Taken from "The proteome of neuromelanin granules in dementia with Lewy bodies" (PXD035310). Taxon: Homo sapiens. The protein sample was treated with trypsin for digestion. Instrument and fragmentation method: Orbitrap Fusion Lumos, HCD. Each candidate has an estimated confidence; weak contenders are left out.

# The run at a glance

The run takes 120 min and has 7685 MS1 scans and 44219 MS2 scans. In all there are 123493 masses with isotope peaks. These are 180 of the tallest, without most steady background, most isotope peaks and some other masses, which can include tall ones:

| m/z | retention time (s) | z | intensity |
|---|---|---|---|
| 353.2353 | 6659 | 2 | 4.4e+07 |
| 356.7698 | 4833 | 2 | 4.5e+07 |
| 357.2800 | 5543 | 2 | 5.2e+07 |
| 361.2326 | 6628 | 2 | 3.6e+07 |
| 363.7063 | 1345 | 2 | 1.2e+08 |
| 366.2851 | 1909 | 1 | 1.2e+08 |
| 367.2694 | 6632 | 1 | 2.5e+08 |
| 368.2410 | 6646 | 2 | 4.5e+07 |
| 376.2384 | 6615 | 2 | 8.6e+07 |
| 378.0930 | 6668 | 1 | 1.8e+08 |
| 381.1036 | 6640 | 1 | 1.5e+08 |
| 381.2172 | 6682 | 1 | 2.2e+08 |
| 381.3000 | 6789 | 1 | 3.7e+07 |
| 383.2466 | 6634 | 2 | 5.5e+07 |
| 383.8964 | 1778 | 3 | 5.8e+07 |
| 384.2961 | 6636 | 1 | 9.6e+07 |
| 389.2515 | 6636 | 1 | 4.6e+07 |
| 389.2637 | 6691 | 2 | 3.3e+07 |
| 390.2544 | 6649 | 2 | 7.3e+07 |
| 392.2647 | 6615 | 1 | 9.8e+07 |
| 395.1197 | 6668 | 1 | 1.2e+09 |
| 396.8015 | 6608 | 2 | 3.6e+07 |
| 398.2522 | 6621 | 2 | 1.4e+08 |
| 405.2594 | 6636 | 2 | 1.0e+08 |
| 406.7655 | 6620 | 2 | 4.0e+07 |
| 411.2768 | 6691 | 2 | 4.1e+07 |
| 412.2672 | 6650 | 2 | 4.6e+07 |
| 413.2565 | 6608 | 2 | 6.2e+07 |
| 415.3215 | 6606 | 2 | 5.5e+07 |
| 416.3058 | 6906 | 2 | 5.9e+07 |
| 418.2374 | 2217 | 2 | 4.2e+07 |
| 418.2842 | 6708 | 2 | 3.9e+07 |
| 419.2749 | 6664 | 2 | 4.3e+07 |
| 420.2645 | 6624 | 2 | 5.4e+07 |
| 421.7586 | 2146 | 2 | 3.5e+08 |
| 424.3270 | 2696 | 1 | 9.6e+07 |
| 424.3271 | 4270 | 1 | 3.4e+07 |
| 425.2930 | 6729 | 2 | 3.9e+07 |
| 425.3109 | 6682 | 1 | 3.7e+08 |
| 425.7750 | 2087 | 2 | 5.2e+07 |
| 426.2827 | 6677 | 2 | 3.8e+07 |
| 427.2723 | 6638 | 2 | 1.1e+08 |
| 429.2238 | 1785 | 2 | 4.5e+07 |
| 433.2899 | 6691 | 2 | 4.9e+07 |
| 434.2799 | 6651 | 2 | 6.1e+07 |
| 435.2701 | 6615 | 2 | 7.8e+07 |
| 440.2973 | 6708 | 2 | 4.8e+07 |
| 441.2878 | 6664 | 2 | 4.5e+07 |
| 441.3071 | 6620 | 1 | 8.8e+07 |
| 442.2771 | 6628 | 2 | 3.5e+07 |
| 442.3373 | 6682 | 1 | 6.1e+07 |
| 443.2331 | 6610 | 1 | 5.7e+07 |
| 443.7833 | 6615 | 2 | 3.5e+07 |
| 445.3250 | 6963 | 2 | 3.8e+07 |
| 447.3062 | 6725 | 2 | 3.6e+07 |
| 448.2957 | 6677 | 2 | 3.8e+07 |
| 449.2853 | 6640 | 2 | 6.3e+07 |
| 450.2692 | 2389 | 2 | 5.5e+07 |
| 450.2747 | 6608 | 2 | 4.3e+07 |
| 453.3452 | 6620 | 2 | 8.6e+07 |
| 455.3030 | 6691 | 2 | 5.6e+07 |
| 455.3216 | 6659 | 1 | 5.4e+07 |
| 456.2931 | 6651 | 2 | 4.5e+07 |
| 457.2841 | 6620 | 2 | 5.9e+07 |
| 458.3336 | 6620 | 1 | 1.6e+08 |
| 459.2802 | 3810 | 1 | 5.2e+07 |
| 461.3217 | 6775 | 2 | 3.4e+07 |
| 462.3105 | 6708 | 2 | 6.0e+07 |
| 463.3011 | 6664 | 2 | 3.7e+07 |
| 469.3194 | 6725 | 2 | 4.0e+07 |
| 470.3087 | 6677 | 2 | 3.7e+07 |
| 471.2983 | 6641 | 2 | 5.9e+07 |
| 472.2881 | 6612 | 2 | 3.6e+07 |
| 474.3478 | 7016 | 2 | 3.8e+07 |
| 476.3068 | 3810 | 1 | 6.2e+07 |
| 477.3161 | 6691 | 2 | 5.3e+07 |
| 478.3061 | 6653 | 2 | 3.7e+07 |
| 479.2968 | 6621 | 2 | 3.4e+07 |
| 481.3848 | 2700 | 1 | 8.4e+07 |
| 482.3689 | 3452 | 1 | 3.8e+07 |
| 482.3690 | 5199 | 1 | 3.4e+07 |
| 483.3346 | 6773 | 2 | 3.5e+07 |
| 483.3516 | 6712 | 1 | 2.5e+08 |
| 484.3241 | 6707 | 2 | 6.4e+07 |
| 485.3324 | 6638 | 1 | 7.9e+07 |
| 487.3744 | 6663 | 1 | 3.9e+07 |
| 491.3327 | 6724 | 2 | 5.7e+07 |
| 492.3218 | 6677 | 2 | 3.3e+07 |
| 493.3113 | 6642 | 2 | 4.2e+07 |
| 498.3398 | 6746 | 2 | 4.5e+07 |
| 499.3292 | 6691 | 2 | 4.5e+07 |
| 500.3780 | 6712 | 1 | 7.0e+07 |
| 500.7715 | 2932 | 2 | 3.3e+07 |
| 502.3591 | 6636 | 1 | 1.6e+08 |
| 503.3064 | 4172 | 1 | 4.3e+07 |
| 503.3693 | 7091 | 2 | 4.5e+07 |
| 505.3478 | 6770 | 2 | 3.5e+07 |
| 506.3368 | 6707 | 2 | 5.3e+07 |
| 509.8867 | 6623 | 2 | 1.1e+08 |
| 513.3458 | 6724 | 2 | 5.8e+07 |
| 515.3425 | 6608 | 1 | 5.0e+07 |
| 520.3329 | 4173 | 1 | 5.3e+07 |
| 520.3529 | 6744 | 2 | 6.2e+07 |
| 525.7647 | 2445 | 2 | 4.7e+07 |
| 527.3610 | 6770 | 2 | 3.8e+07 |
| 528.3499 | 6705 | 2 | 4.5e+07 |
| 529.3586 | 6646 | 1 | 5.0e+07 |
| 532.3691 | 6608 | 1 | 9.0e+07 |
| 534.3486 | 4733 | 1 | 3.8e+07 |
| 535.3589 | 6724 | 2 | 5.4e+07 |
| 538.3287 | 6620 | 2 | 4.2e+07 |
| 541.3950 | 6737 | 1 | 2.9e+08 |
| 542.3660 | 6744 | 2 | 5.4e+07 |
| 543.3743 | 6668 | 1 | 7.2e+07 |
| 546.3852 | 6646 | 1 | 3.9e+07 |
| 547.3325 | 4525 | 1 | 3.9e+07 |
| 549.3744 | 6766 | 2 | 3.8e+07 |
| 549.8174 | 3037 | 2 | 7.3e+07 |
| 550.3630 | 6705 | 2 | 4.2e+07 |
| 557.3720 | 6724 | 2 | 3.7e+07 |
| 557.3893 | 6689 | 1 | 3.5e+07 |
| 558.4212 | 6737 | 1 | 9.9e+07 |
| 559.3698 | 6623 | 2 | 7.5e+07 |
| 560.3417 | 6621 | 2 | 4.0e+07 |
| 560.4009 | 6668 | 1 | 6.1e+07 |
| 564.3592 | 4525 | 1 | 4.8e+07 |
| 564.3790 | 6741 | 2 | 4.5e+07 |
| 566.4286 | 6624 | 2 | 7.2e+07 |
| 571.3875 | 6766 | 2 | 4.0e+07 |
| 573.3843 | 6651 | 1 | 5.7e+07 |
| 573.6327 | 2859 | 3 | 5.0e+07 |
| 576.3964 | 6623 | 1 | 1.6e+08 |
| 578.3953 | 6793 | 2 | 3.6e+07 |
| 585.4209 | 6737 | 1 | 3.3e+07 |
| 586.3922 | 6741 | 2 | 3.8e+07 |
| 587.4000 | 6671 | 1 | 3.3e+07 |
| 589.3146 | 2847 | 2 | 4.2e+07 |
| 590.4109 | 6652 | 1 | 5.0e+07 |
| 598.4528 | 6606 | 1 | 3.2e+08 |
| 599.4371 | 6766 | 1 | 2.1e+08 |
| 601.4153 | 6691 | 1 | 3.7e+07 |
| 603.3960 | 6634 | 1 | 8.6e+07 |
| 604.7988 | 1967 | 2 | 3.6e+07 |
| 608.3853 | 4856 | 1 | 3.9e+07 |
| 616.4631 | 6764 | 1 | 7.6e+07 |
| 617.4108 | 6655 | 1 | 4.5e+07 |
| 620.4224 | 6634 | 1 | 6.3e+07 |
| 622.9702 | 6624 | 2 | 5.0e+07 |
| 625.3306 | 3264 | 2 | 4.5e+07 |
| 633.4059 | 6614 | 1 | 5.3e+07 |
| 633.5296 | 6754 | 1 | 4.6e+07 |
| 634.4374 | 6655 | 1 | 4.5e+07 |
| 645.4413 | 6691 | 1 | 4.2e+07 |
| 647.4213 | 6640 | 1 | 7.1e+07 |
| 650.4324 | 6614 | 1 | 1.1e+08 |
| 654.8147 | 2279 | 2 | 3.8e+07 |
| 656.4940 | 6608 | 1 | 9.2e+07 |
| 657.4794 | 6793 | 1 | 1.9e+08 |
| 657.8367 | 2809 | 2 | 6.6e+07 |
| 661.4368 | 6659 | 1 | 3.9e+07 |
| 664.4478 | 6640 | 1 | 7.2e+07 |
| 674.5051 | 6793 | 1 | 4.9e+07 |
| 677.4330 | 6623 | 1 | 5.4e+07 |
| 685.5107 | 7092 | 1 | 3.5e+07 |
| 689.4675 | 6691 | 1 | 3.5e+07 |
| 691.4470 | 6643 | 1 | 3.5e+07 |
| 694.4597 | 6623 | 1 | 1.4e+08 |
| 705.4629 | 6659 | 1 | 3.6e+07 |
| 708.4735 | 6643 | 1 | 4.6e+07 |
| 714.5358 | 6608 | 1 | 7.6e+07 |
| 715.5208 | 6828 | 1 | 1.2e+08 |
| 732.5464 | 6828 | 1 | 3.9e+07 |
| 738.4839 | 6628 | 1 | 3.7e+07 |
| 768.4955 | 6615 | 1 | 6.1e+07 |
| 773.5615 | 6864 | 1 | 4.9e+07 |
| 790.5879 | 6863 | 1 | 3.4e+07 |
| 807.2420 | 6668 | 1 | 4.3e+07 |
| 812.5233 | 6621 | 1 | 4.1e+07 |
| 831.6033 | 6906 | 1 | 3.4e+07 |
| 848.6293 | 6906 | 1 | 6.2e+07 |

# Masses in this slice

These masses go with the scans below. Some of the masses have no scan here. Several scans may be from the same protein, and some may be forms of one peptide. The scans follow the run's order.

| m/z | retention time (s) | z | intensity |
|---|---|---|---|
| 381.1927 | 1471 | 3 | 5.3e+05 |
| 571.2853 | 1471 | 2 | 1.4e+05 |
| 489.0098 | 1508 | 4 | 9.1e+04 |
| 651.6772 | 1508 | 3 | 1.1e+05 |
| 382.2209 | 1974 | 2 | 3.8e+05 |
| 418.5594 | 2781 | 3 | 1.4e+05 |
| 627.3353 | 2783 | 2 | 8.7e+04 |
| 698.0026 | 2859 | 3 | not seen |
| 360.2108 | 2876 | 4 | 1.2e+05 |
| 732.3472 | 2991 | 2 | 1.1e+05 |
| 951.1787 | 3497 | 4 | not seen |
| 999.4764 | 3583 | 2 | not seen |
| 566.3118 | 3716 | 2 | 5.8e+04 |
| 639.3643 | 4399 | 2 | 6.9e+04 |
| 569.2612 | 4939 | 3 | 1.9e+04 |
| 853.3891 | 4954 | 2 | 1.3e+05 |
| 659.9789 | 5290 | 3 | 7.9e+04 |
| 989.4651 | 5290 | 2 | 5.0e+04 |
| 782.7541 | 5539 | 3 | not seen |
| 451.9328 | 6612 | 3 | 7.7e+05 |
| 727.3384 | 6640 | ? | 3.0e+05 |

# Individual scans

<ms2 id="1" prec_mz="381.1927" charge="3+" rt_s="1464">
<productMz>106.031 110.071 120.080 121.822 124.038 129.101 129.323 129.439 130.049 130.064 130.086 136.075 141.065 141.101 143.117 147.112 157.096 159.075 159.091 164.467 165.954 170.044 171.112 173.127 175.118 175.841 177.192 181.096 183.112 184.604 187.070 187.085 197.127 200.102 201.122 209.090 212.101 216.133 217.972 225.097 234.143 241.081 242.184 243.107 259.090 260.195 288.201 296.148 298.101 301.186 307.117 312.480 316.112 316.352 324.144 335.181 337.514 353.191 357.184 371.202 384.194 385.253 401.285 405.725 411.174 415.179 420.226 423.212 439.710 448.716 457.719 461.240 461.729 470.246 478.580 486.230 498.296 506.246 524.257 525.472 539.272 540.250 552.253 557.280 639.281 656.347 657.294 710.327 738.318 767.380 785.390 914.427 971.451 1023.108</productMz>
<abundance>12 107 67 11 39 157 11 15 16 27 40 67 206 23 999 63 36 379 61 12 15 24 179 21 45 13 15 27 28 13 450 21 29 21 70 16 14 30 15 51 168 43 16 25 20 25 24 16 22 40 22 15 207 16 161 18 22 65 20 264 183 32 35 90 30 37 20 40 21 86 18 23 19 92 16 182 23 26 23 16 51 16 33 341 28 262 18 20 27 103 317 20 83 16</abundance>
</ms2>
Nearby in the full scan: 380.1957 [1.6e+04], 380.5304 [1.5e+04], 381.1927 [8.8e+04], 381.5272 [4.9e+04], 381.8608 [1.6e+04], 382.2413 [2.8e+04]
Leading candidate: AVGEEVWHSK
Confidence: 99%
Labelled peaks: {"110.071": "imm. H", "129.101": "y1-H2O", "130.086": "y1-NH3", "143.117": "a2", "147.112": "y1", "157.096": "int(VG)", "159.075": "int(GE-CO)", "159.091": "imm. W", "171.112": "b2", "187.070": "int(GE)", "216.133": "y2-H2O", "225.097": "int(HS)", "234.143": "y2", "241.081": "int(EE-H2O)", "259.090": "int(EE)", "296.148": "int(WH-CO)", "298.101": "int(GEE-H2O)", "316.112": "int(GEE)", "324.144": "int(WH)", "353.191": "y3-H2O", "371.202": "y3", "384.194": "y6-H2O++", "411.174": "int(WHS)", "415.179": "int(VGEE)", "423.212": "int(VWH)", "448.716": "y7-H2O++", "457.719": "y7++", "486.230": "y8++", "539.272": "y4-H2O", "540.250": "y4-NH3", "552.253": "int(EVWH)", "557.280": "y4", "656.347": "y5", "767.380": "y6-H2O", "785.390": "y6", "914.427": "y7", "971.451": "y8"}

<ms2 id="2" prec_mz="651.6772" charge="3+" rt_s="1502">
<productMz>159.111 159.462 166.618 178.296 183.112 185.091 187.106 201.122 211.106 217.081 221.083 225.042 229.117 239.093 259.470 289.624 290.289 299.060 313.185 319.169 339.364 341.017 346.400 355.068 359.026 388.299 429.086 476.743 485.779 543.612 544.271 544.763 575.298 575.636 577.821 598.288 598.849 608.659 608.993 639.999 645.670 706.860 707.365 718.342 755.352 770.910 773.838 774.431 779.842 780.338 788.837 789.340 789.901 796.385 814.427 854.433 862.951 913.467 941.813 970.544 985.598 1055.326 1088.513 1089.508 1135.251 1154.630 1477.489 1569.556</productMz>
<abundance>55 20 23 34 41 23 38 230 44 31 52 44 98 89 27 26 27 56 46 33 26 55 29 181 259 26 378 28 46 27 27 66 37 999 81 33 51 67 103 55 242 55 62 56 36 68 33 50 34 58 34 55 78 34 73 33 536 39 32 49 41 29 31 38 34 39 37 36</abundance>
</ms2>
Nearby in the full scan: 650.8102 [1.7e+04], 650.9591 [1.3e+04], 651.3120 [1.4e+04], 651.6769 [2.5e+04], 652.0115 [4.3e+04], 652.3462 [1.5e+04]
Leading candidate: EVPSKEEPSPVKAEVAEK
Confidence: 90%
Labelled peaks: {"201.122": "a2", "211.106": "b2-H2O", "229.117": "b2", "313.185": "int(PSK)", "485.779": "y9++", "575.298": "y5", "575.636": "y16+++", "577.821": "y11++", "608.659": "y17+++", "608.993": "y17+++ 13C", "645.670": "parent-H2O+++", "706.860": "y13++", "707.365": "y13++ 13C", "770.910": "y14++", "774.431": "y7", "814.427": "y15++", "854.433": "y16-NH3++", "862.951": "y16++", "970.544": "y9", "1154.630": "y11"}

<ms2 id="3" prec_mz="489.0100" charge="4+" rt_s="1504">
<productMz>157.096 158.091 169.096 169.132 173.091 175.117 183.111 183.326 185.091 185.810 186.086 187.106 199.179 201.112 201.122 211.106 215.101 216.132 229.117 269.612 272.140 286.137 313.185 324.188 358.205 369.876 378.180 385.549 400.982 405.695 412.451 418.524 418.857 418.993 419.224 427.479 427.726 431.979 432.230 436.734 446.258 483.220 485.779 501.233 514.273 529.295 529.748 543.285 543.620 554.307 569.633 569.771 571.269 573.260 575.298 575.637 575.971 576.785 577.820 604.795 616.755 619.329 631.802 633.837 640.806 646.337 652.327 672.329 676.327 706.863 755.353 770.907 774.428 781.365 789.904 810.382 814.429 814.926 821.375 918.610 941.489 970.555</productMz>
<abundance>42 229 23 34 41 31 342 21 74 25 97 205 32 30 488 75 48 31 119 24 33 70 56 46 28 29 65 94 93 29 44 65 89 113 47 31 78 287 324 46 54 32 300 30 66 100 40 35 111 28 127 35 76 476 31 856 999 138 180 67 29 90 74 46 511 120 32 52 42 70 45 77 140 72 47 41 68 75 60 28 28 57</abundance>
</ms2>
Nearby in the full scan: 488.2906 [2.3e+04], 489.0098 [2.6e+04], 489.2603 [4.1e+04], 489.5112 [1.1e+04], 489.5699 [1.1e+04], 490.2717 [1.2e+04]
Same neutral mass as scan 2, at another charge and at about the same time. The peaks in common include scan 2's y7, y9, y9++, y11++, y13++, y14++, y15++ and y16+++.
Leading candidate: EVPSKEEPSPVKAEVAEK
Confidence: 99%
Labelled peaks: {"201.122": "a2", "211.106": "b2-H2O", "229.117": "b2", "313.185": "int(PSK)", "324.188": "y9+++", "385.549": "y11+++", "431.979": "y16++++", "432.230": "y16++++ 13C", "446.258": "y4", "485.779": "y9++", "514.273": "y14+++", "529.295": "y10++", "543.285": "y15+++", "571.269": "int(PSKEE)", "575.298": "y5", "575.637": "y16+++", "575.971": "y16+++ 13C", "577.820": "y11++", "646.337": "y6", "652.327": "b6-H2O", "706.863": "y13++", "770.907": "y14++", "774.428": "y7", "781.365": "b7-H2O", "814.429": "y15++", "814.926": "y15++ 13C", "970.555": "y9"}

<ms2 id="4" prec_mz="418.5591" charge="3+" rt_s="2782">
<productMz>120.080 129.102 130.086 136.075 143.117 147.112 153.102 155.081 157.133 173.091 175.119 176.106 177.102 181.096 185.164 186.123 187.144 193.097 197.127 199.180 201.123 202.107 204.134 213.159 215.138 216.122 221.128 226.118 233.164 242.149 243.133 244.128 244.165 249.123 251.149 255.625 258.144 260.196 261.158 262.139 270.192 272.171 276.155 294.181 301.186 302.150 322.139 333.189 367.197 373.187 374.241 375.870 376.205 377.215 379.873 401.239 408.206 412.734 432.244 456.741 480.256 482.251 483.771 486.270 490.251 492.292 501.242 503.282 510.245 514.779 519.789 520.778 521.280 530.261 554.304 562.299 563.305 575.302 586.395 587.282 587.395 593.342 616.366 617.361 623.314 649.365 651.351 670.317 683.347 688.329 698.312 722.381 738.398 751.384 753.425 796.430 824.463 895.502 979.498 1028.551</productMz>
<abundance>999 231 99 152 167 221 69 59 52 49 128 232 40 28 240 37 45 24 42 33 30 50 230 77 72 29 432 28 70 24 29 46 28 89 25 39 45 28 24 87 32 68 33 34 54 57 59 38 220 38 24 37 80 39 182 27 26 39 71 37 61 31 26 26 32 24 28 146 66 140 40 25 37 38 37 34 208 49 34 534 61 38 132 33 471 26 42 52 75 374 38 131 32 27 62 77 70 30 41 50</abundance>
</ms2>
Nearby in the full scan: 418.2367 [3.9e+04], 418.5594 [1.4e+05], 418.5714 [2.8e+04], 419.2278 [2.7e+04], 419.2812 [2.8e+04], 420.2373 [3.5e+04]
Leading candidate: [Carbamidomethyl]-APGFAHLAGLDK
Confidence: 85%
Labelled peaks: {"120.080": "imm. F", "129.102": "y1-H2O", "130.086": "y1-NH3", "147.112": "y1", "226.118": "b2", "242.149": "int(LAG)", "244.128": "y2-H2O", "262.139": "y2", "302.150": "int(PGF)", "373.187": "int(PGFA)", "375.870": "y11+++", "377.215": "y7++", "412.734": "y8++", "432.244": "y4", "486.270": "y9++", "501.242": "b5", "503.282": "y5", "510.245": "int(PGFAH)", "514.779": "y10++", "554.304": "y11-H2O++", "563.305": "y11++", "616.366": "y6", "751.384": "b7", "753.425": "y7", "824.463": "y8", "1028.551": "y10"}

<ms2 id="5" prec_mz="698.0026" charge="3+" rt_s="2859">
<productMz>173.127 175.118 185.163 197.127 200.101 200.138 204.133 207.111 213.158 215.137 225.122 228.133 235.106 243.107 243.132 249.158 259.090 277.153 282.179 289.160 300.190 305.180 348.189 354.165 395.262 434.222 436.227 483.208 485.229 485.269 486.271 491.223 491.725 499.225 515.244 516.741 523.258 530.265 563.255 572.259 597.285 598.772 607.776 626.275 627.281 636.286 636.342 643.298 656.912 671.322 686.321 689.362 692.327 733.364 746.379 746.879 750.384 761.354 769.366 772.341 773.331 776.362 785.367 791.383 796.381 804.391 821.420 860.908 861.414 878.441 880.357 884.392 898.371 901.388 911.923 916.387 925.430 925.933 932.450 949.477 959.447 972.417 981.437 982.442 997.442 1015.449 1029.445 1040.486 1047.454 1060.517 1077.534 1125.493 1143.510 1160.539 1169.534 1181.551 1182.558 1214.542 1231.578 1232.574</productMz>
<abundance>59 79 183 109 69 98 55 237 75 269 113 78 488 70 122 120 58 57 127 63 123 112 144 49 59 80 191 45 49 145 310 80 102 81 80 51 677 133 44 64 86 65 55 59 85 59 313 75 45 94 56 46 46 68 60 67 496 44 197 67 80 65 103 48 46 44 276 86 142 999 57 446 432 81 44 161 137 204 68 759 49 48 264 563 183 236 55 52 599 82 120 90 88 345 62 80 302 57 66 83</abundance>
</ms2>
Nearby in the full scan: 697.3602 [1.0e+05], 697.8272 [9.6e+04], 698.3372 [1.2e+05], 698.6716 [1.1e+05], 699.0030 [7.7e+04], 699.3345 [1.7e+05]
Leading candidate: ELEEKDGDVQAGANLSFNR
Confidence: 99%
Labelled peaks: {"175.118": "y1", "200.101": "int(QA)", "200.138": "int(VQ-CO)", "207.111": "int(SF-CO)", "215.137": "a2", "225.122": "b2-H2O", "228.133": "int(VQ)", "235.106": "int(SF)", "243.107": "int(GAN)", "243.132": "b2", "259.090": "int(EE)", "289.160": "y2", "348.189": "int(LSF)", "354.165": "b3-H2O", "436.227": "y3", "483.208": "b4-H2O", "499.225": "b9-H2O++", "523.258": "y4", "530.265": "y10-H2O++", "563.255": "b10-H2O++", "572.259": "b10++", "598.772": "b11-H2O++", "607.776": "b11++", "627.281": "b12-H2O++", "636.286": "b12++", "636.342": "y5", "692.327": "parent-NH3+++", "733.364": "y6-NH3", "750.384": "y6", "776.362": "b15-H2O++", "785.367": "b15++", "796.381": "y15++", "804.391": "y7-NH3", "821.420": "y7", "860.908": "y16++", "861.414": "y8-NH3", "878.441": "y8", "898.371": "b8-H2O", "916.387": "b8", "925.430": "y17++", "925.933": "y17++ 13C", "932.450": "y9-NH3", "949.477": "y9", "997.442": "b9-H2O", "1015.449": "b9", "1060.517": "y10-NH3", "1077.534": "y10", "1125.493": "b10-H2O", "1143.510": "b10", "1214.542": "b11"}

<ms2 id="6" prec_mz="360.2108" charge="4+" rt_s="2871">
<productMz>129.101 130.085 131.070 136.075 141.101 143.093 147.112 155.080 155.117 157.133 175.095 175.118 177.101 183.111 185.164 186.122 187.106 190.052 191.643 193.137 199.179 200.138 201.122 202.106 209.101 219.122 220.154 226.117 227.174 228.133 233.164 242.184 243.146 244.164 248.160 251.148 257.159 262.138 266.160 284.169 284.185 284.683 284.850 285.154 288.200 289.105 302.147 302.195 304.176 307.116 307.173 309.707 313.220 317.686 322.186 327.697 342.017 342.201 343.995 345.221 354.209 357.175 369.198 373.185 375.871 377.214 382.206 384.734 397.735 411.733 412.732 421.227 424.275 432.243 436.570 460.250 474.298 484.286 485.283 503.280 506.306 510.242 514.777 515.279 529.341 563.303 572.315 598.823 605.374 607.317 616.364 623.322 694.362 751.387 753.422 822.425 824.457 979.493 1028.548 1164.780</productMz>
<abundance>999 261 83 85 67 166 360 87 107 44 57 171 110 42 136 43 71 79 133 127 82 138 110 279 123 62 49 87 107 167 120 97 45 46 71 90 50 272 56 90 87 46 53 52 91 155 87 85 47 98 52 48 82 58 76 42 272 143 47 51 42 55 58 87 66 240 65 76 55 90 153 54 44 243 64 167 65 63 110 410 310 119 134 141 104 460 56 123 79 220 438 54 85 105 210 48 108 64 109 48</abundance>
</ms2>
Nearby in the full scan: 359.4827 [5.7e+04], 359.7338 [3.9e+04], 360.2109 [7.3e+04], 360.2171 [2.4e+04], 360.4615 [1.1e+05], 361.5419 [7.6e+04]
Against scan 4, the neutral mass is about 184.16 Da heavier. The peaks in common include scan 4's y7, y7++, y8, y8++, y10, y10++, y11++ and y11+++.
Leading candidate: IKAPGFAHLAGLDK
Confidence: 99%
Labelled peaks: {"129.101": "y1-H2O", "130.085": "y1-NH3", "147.112": "y1", "226.117": "int(APG)", "242.184": "b2", "262.138": "y2", "302.147": "int(PGF)", "313.220": "b3", "322.186": "int(AHL)", "354.209": "int(KAPG)", "357.175": "int(AGLD)", "373.185": "int(APGF)", "375.871": "y11+++", "377.214": "y7++", "411.733": "b8++", "412.732": "y8++", "432.243": "y4", "503.280": "y5", "510.242": "int(PGFAH)", "514.777": "y10++", "515.279": "y10++ 13C", "563.303": "y11++", "598.823": "y12++", "616.364": "y6", "753.422": "y7", "824.457": "y8", "1028.548": "y10"}

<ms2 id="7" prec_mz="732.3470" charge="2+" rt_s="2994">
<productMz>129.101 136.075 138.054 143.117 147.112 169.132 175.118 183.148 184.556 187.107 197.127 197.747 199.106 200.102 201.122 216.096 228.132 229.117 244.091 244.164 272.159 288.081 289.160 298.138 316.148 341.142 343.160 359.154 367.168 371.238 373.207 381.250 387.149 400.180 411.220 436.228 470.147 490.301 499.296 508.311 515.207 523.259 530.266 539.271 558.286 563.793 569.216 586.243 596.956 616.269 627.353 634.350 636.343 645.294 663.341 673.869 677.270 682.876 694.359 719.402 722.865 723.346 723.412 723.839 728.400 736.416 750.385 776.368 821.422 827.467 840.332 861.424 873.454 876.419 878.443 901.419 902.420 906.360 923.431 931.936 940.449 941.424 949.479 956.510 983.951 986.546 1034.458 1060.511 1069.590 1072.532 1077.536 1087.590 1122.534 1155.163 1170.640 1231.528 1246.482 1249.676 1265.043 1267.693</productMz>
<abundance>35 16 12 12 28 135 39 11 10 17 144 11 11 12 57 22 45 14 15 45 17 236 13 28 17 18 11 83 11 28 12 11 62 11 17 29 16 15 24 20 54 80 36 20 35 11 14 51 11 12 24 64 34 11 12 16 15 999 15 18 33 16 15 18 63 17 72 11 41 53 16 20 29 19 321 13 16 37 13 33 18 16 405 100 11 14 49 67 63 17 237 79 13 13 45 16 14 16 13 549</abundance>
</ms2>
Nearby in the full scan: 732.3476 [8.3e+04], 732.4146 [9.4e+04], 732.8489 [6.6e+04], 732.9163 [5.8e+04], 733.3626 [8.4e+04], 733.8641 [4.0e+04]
Relative to scan 5, the neutral mass is about 628.31 Da lighter. Shared peaks include scan 5's y3, y4, y5, y6, y7, y8, y9 and y10. Shifted by that mass: that scan's b8 to 288.081 (b3 here), b9 to 387.149 (b4 here), b10 to 515.207 (b5 here), b11 to 586.243 (b6 here).
Leading candidate: DGDVQAGANLSFNR
Confidence: 99%
Labelled peaks: {"175.118": "y1", "200.102": "int(AGA)", "288.081": "b3", "289.160": "y2", "343.160": "int(DVQ)", "359.154": "a4", "387.149": "b4", "400.180": "int(GDVQ)", "436.228": "y3", "515.207": "b5", "523.259": "y4", "530.266": "y10-H2O++", "539.271": "y10++", "569.216": "b6-NH3", "586.243": "b6", "636.343": "y5", "750.385": "y6", "821.422": "y7", "861.424": "y8-NH3", "878.443": "y8", "941.424": "b10", "949.479": "y9", "1060.511": "y10-NH3", "1077.536": "y10"}
Probably co-isolated: VPPTLEVTQQPVR, charge 2, m/z 732.41; its peaks: b2 197.127, y3 371.238, y4 499.296, b5 508.311, y5 627.353, y6 728.400, b7 736.416, y7 827.467, y8 956.510, y9 1069.590, y10 1170.640, y11 1267.693

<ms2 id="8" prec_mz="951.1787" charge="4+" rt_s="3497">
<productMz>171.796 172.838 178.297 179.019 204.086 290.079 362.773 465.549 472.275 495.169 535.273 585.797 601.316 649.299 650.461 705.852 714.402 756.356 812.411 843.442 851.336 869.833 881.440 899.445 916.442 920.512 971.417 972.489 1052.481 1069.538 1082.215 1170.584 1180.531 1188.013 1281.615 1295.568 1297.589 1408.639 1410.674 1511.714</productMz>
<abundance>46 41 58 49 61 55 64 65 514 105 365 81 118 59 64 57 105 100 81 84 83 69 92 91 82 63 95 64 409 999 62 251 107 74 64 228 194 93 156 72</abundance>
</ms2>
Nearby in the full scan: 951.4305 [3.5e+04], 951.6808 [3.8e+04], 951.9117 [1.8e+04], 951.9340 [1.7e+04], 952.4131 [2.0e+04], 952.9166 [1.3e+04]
Leading candidate: EVTKGPAESPDEGITTTEGEGEC[Carbamidomethyl]EQTPEELEPVEK
Confidence: 90%
Labelled peaks: {"290.079": "int(EC[Carbamidomethyl])", "472.275": "y4", "535.273": "y9++", "585.797": "y10++", "601.316": "y5", "649.299": "b13++", "714.402": "y6", "756.356": "b15++", "812.411": "b8", "843.442": "y7", "881.440": "b9-H2O", "899.445": "b9", "971.417": "y17-H2O++", "972.489": "y8", "1069.538": "y9", "1170.584": "y10", "1188.013": "b23++", "1281.615": "y11-NH3", "1297.589": "b13", "1410.674": "b14", "1511.714": "b15"}
Probably co-isolated: TDDYLDQPC[Carbamidomethyl]YETINR, charge 2, m/z 951.91; its peaks: b4 495.169, b7 851.336, y8 1052.481, y9 1180.531, y10 1295.568

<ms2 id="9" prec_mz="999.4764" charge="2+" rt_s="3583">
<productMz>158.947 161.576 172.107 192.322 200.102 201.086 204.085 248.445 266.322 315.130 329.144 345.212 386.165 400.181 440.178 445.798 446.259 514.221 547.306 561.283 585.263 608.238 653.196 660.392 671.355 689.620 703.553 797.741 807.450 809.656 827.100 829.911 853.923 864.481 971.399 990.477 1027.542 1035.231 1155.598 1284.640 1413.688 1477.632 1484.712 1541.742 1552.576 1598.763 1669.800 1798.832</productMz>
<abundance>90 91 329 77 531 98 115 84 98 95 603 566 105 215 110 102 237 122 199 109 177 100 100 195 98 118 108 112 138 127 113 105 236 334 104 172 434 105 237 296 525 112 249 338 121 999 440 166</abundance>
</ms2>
Leading candidate: [Carbamidomethyl]-AAEAGGAEEQYGFLTTPTK
Confidence: 65%
Labelled peaks: {"172.107": "a2", "200.102": "b2", "201.086": "int(AE)", "315.130": "int(EAGG)", "329.144": "b3", "345.212": "y3", "400.181": "b4", "446.259": "y4", "514.221": "b6", "547.306": "y5", "585.263": "b7", "660.392": "y6", "807.450": "y7", "864.481": "y8", "971.399": "b10", "990.477": "parent-H2O++", "1027.542": "y9", "1155.598": "y10", "1284.640": "y11", "1413.688": "y12", "1484.712": "y13", "1541.742": "y14", "1598.763": "y15", "1669.800": "y16", "1798.832": "y17"}

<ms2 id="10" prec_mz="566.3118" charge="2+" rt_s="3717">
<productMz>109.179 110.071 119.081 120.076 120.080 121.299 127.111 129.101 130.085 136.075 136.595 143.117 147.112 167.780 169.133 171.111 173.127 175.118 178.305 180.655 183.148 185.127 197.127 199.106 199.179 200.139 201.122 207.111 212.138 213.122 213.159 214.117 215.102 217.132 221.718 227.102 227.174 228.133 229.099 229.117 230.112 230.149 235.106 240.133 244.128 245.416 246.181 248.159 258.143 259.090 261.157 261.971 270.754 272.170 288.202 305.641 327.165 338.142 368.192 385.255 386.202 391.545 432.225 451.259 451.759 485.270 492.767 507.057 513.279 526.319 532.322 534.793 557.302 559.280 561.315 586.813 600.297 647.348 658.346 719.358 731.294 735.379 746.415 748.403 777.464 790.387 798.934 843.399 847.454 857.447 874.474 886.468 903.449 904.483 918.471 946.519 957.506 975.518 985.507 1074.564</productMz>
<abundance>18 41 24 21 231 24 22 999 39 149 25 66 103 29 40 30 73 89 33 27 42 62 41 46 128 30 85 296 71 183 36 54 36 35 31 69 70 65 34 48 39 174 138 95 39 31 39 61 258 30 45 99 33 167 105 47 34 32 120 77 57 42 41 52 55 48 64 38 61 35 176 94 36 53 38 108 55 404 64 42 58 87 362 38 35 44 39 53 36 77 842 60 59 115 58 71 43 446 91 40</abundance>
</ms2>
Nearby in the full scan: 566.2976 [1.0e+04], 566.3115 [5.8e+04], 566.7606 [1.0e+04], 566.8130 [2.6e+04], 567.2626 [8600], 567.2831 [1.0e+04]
Leading candidate: [Carbamidomethyl]-VTQVDFLPR
Confidence: 85%
Labelled peaks: {"120.080": "imm. F", "129.101": "a1", "175.118": "y1", "200.139": "int(QV-CO)", "215.102": "int(VD)", "228.133": "int(QV)", "230.112": "int(TQ)", "230.149": "a2", "240.133": "b2-H2O", "258.143": "b2", "261.157": "int(FL)", "272.170": "y2", "368.192": "b3-H2O", "385.255": "y3", "386.202": "b3", "485.270": "b4", "532.322": "y4", "557.302": "parent-H2O++", "600.297": "b5", "647.348": "y5", "746.415": "y6", "857.447": "y7-NH3", "874.474": "y7", "957.506": "b8", "975.518": "y8"}

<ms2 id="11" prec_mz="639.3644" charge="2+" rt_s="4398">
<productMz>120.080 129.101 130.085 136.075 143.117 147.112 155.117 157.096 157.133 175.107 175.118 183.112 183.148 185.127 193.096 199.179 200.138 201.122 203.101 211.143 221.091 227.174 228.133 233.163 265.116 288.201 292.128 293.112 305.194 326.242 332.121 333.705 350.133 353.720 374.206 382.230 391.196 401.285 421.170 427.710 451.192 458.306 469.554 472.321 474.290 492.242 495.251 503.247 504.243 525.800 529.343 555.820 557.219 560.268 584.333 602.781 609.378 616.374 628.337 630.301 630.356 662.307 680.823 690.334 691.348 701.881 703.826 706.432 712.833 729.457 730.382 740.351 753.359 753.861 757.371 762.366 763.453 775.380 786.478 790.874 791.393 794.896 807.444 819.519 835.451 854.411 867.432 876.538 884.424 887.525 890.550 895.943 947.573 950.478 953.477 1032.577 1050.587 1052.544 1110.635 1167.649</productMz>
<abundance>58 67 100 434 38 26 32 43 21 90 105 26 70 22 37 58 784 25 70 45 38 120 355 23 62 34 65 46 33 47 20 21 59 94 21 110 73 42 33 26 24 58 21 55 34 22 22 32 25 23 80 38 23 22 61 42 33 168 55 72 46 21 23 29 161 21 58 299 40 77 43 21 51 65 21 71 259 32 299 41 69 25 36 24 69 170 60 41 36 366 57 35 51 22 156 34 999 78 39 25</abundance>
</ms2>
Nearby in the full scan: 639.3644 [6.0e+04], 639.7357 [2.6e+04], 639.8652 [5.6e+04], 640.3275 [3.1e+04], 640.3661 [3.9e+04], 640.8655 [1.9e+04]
Leading candidate: [Carbamidomethyl]-GIYTGLSAGLLR
Confidence: 60%
Labelled peaks: {"136.075": "imm. Y", "175.118": "y1", "183.112": "int(LS-H2O)", "199.179": "int(LL-CO)", "200.138": "a2", "201.122": "int(LS)", "227.174": "int(LL)", "228.133": "b2", "265.116": "int(YT)", "288.201": "y2", "391.196": "b3", "401.285": "y3", "458.306": "y4", "492.242": "b4", "525.800": "y10++", "529.343": "y5", "616.374": "y6", "630.356": "parent-H2O++", "729.457": "y7", "786.478": "y8", "887.525": "y9", "1032.577": "y10-H2O", "1050.587": "y10"}

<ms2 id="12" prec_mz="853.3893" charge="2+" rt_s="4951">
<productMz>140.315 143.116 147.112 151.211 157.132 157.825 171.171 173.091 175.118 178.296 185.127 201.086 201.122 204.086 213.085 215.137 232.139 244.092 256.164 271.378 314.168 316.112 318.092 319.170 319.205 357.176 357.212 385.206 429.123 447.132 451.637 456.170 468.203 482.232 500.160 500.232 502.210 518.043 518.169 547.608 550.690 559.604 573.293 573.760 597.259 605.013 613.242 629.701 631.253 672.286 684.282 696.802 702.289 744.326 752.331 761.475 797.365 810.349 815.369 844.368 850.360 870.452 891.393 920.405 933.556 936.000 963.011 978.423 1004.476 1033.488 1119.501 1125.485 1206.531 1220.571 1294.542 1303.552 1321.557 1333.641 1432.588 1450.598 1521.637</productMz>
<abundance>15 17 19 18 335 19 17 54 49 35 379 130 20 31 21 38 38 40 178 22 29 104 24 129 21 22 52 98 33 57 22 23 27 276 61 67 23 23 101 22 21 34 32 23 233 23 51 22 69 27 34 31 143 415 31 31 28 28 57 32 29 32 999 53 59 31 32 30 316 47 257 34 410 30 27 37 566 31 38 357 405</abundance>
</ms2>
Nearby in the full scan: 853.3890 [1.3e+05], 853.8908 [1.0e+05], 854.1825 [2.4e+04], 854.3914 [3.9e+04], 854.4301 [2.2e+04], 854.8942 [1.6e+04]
Leading candidate: ALAEDSDIFFDYSGR
Confidence: 99%
Labelled peaks: {"157.132": "a2", "173.091": "int(AE-CO)", "175.118": "y1", "185.127": "b2", "201.086": "int(AE)", "232.139": "y2", "256.164": "b3", "314.168": "int(LAE)", "316.112": "int(AED)", "318.092": "int(DSD)", "319.170": "y3", "357.212": "a4", "385.206": "b4", "447.132": "int(EDSD)", "482.232": "y4", "500.232": "b5", "597.259": "y5", "684.282": "b7-H2O", "702.289": "b7", "744.326": "y6", "797.365": "b8-H2O", "815.369": "b8", "891.393": "y7", "1004.476": "y8", "1119.501": "y9", "1206.531": "y10", "1303.552": "y11-H2O", "1321.557": "y11", "1432.588": "y12-H2O", "1450.598": "y12", "1521.637": "y13"}

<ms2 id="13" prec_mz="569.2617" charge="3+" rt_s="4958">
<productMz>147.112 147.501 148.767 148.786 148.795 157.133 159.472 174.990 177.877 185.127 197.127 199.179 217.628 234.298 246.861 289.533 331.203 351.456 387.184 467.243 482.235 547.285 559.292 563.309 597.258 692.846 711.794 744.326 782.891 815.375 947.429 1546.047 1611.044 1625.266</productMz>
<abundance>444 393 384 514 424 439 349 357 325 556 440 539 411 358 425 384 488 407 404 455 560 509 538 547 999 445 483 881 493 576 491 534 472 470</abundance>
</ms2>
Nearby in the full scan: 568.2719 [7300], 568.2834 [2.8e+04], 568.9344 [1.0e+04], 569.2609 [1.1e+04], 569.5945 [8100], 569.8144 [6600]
Same neutral mass as scan 12, in a different charge state and at about the same time. Shared peaks include that scan's b2, b8, y4, y5 and y6.
Leading candidate: ALAEDSDIFFDYSGR
Confidence: 90%
Labelled peaks: {"157.133": "a2", "185.127": "b2", "482.235": "y4", "597.258": "y5", "744.326": "y6", "815.375": "b8"}

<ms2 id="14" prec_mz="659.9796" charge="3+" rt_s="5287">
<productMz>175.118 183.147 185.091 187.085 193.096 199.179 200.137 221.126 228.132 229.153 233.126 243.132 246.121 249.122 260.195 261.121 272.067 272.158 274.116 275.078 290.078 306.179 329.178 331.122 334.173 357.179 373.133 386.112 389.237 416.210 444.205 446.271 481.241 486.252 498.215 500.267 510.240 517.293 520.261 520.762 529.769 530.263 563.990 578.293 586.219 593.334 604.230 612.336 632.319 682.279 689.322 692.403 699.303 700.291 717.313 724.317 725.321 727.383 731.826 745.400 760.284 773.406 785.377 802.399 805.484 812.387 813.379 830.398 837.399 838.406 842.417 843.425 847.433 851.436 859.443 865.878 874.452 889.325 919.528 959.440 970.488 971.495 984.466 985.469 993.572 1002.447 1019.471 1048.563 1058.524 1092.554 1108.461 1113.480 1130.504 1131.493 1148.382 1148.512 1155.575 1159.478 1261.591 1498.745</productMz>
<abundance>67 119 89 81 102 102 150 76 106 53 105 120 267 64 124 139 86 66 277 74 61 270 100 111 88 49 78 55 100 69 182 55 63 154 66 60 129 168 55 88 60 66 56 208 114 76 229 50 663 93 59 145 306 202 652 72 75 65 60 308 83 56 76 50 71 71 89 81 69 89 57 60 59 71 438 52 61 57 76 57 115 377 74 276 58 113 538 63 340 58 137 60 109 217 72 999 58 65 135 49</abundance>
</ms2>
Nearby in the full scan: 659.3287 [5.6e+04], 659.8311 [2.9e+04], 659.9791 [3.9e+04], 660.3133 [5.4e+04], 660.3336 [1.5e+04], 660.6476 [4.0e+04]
Leading candidate: SWDTNLIEC[Carbamidomethyl]NLDQELK
Confidence: 99%
Labelled peaks: {"200.137": "int(NL-CO)", "228.132": "int(NL)", "243.132": "int(IE)", "246.121": "a2", "260.195": "y2", "272.067": "int(EC[Carbamidomethyl]-H2O)", "274.116": "b2", "275.078": "int(C[Carbamidomethyl]N)", "290.078": "int(EC[Carbamidomethyl])", "329.178": "int(TNL)", "331.122": "int(DTN)", "373.133": "int(DQE)", "389.237": "y3", "444.205": "int(DTNL)", "500.267": "y4-NH3", "510.240": "y8++", "517.293": "y4", "586.219": "b5-H2O", "604.230": "b5", "632.319": "y5", "689.322": "a6", "699.303": "b6-H2O", "700.291": "b6-NH3", "717.313": "b6", "745.400": "y6", "802.399": "a7", "812.387": "b7-H2O", "830.398": "b7", "842.417": "y7-NH3", "843.425": "y7-NH3 13C", "859.443": "y7", "959.440": "b8", "1002.447": "y8-NH3", "1019.471": "y8", "1130.504": "y9-H2O", "1131.493": "y9-NH3", "1148.512": "y9", "1261.591": "y10"}

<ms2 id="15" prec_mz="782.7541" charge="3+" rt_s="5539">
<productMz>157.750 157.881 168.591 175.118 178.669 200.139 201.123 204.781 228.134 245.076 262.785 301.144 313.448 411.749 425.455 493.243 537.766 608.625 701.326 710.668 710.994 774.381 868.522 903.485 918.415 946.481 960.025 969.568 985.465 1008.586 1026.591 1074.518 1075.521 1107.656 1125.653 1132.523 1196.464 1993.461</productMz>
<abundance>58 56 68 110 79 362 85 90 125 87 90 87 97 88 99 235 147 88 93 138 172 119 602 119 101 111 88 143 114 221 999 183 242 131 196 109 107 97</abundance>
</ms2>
Leading candidate: [Carbamidomethyl]-AVIGM[Oxidation]TAGATGAFVGTPAEVALIR
Confidence: 35%
Labelled peaks: {"175.118": "y1", "200.139": "a2", "228.134": "b2", "774.381": "b8", "868.522": "y8", "969.568": "y9", "985.465": "b11-H2O", "1008.586": "y10-H2O", "1026.591": "y10", "1074.518": "b12", "1075.521": "b12 13C", "1107.656": "y11-H2O", "1125.653": "y11"}

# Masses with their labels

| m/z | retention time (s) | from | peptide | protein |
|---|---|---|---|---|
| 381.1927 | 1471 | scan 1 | AVGEEVWHSK | NCAM1 |
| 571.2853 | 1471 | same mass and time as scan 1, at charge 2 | AVGEEVWHSK | NCAM1 |
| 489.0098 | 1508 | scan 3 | EVPSKEEPSPVKAEVAEK | MAP1B |
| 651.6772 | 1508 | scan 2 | EVPSKEEPSPVKAEVAEK | MAP1B |
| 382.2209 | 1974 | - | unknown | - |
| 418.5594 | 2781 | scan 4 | [Carbamidomethyl]-APGFAHLAGLDK | NDUFS2 |
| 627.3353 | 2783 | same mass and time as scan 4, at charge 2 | [Carbamidomethyl]-APGFAHLAGLDK | NDUFS2 |
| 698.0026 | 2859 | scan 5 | ELEEKDGDVQAGANLSFNR | DYNC1I1 |
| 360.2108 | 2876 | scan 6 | IKAPGFAHLAGLDK | NDUFS2 |
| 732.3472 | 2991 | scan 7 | DGDVQAGANLSFNR | DYNC1I1 |
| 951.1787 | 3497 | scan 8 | EVTKGPAESPDEGITTTEGEGEC[Carbamidomethyl]EQTPEELEPVEK | MAP1B |
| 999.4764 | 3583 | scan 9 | [Carbamidomethyl]-AAEAGGAEEQYGFLTTPTK (uncertain) | MAP1B, if the peptide is right |
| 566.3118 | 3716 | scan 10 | [Carbamidomethyl]-VTQVDFLPR | DYNC1I1 |
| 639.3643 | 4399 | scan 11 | [Carbamidomethyl]-GIYTGLSAGLLR (uncertain) | SLC25A11, if the peptide is right |
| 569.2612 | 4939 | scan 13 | ALAEDSDIFFDYSGR | DYNC1I1 |
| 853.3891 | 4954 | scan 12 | ALAEDSDIFFDYSGR | DYNC1I1 |
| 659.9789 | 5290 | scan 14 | SWDTNLIEC[Carbamidomethyl]NLDQELK | MAP1B |
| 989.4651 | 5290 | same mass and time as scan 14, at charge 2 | SWDTNLIEC[Carbamidomethyl]NLDQELK | MAP1B |
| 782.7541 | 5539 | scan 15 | [Carbamidomethyl]-AVIGM[Oxidation]TAGATGAFVGTPAEVALIR (only a guess) | SLC25A11, if the peptide is right |
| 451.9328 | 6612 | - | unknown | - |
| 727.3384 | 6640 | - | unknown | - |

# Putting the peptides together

- Scans 2, 3, 8 and 14: 3 peptides of Microtubule-associated protein 1B (MAP1B, P46821). These scans cover residues 65-80, 606-623 and 883-917 of its 2468 residues. Scan 9 may belong here too.
- Scans 4 and 6: 2 peptides of NADH dehydrogenase [ubiquinone] iron-sulfur protein 2, mitochondrial (NDUFS2, O75306). These scans cover residues 424-437 of its 463 residues.
- Scans 5, 7, 10, 12 and 13: 4 peptides of Cytoplasmic dynein 1 intermediate chain 1 (DYNC1I1, O14576). These scans cover residues 153-161 and 244-277 of its 645 residues.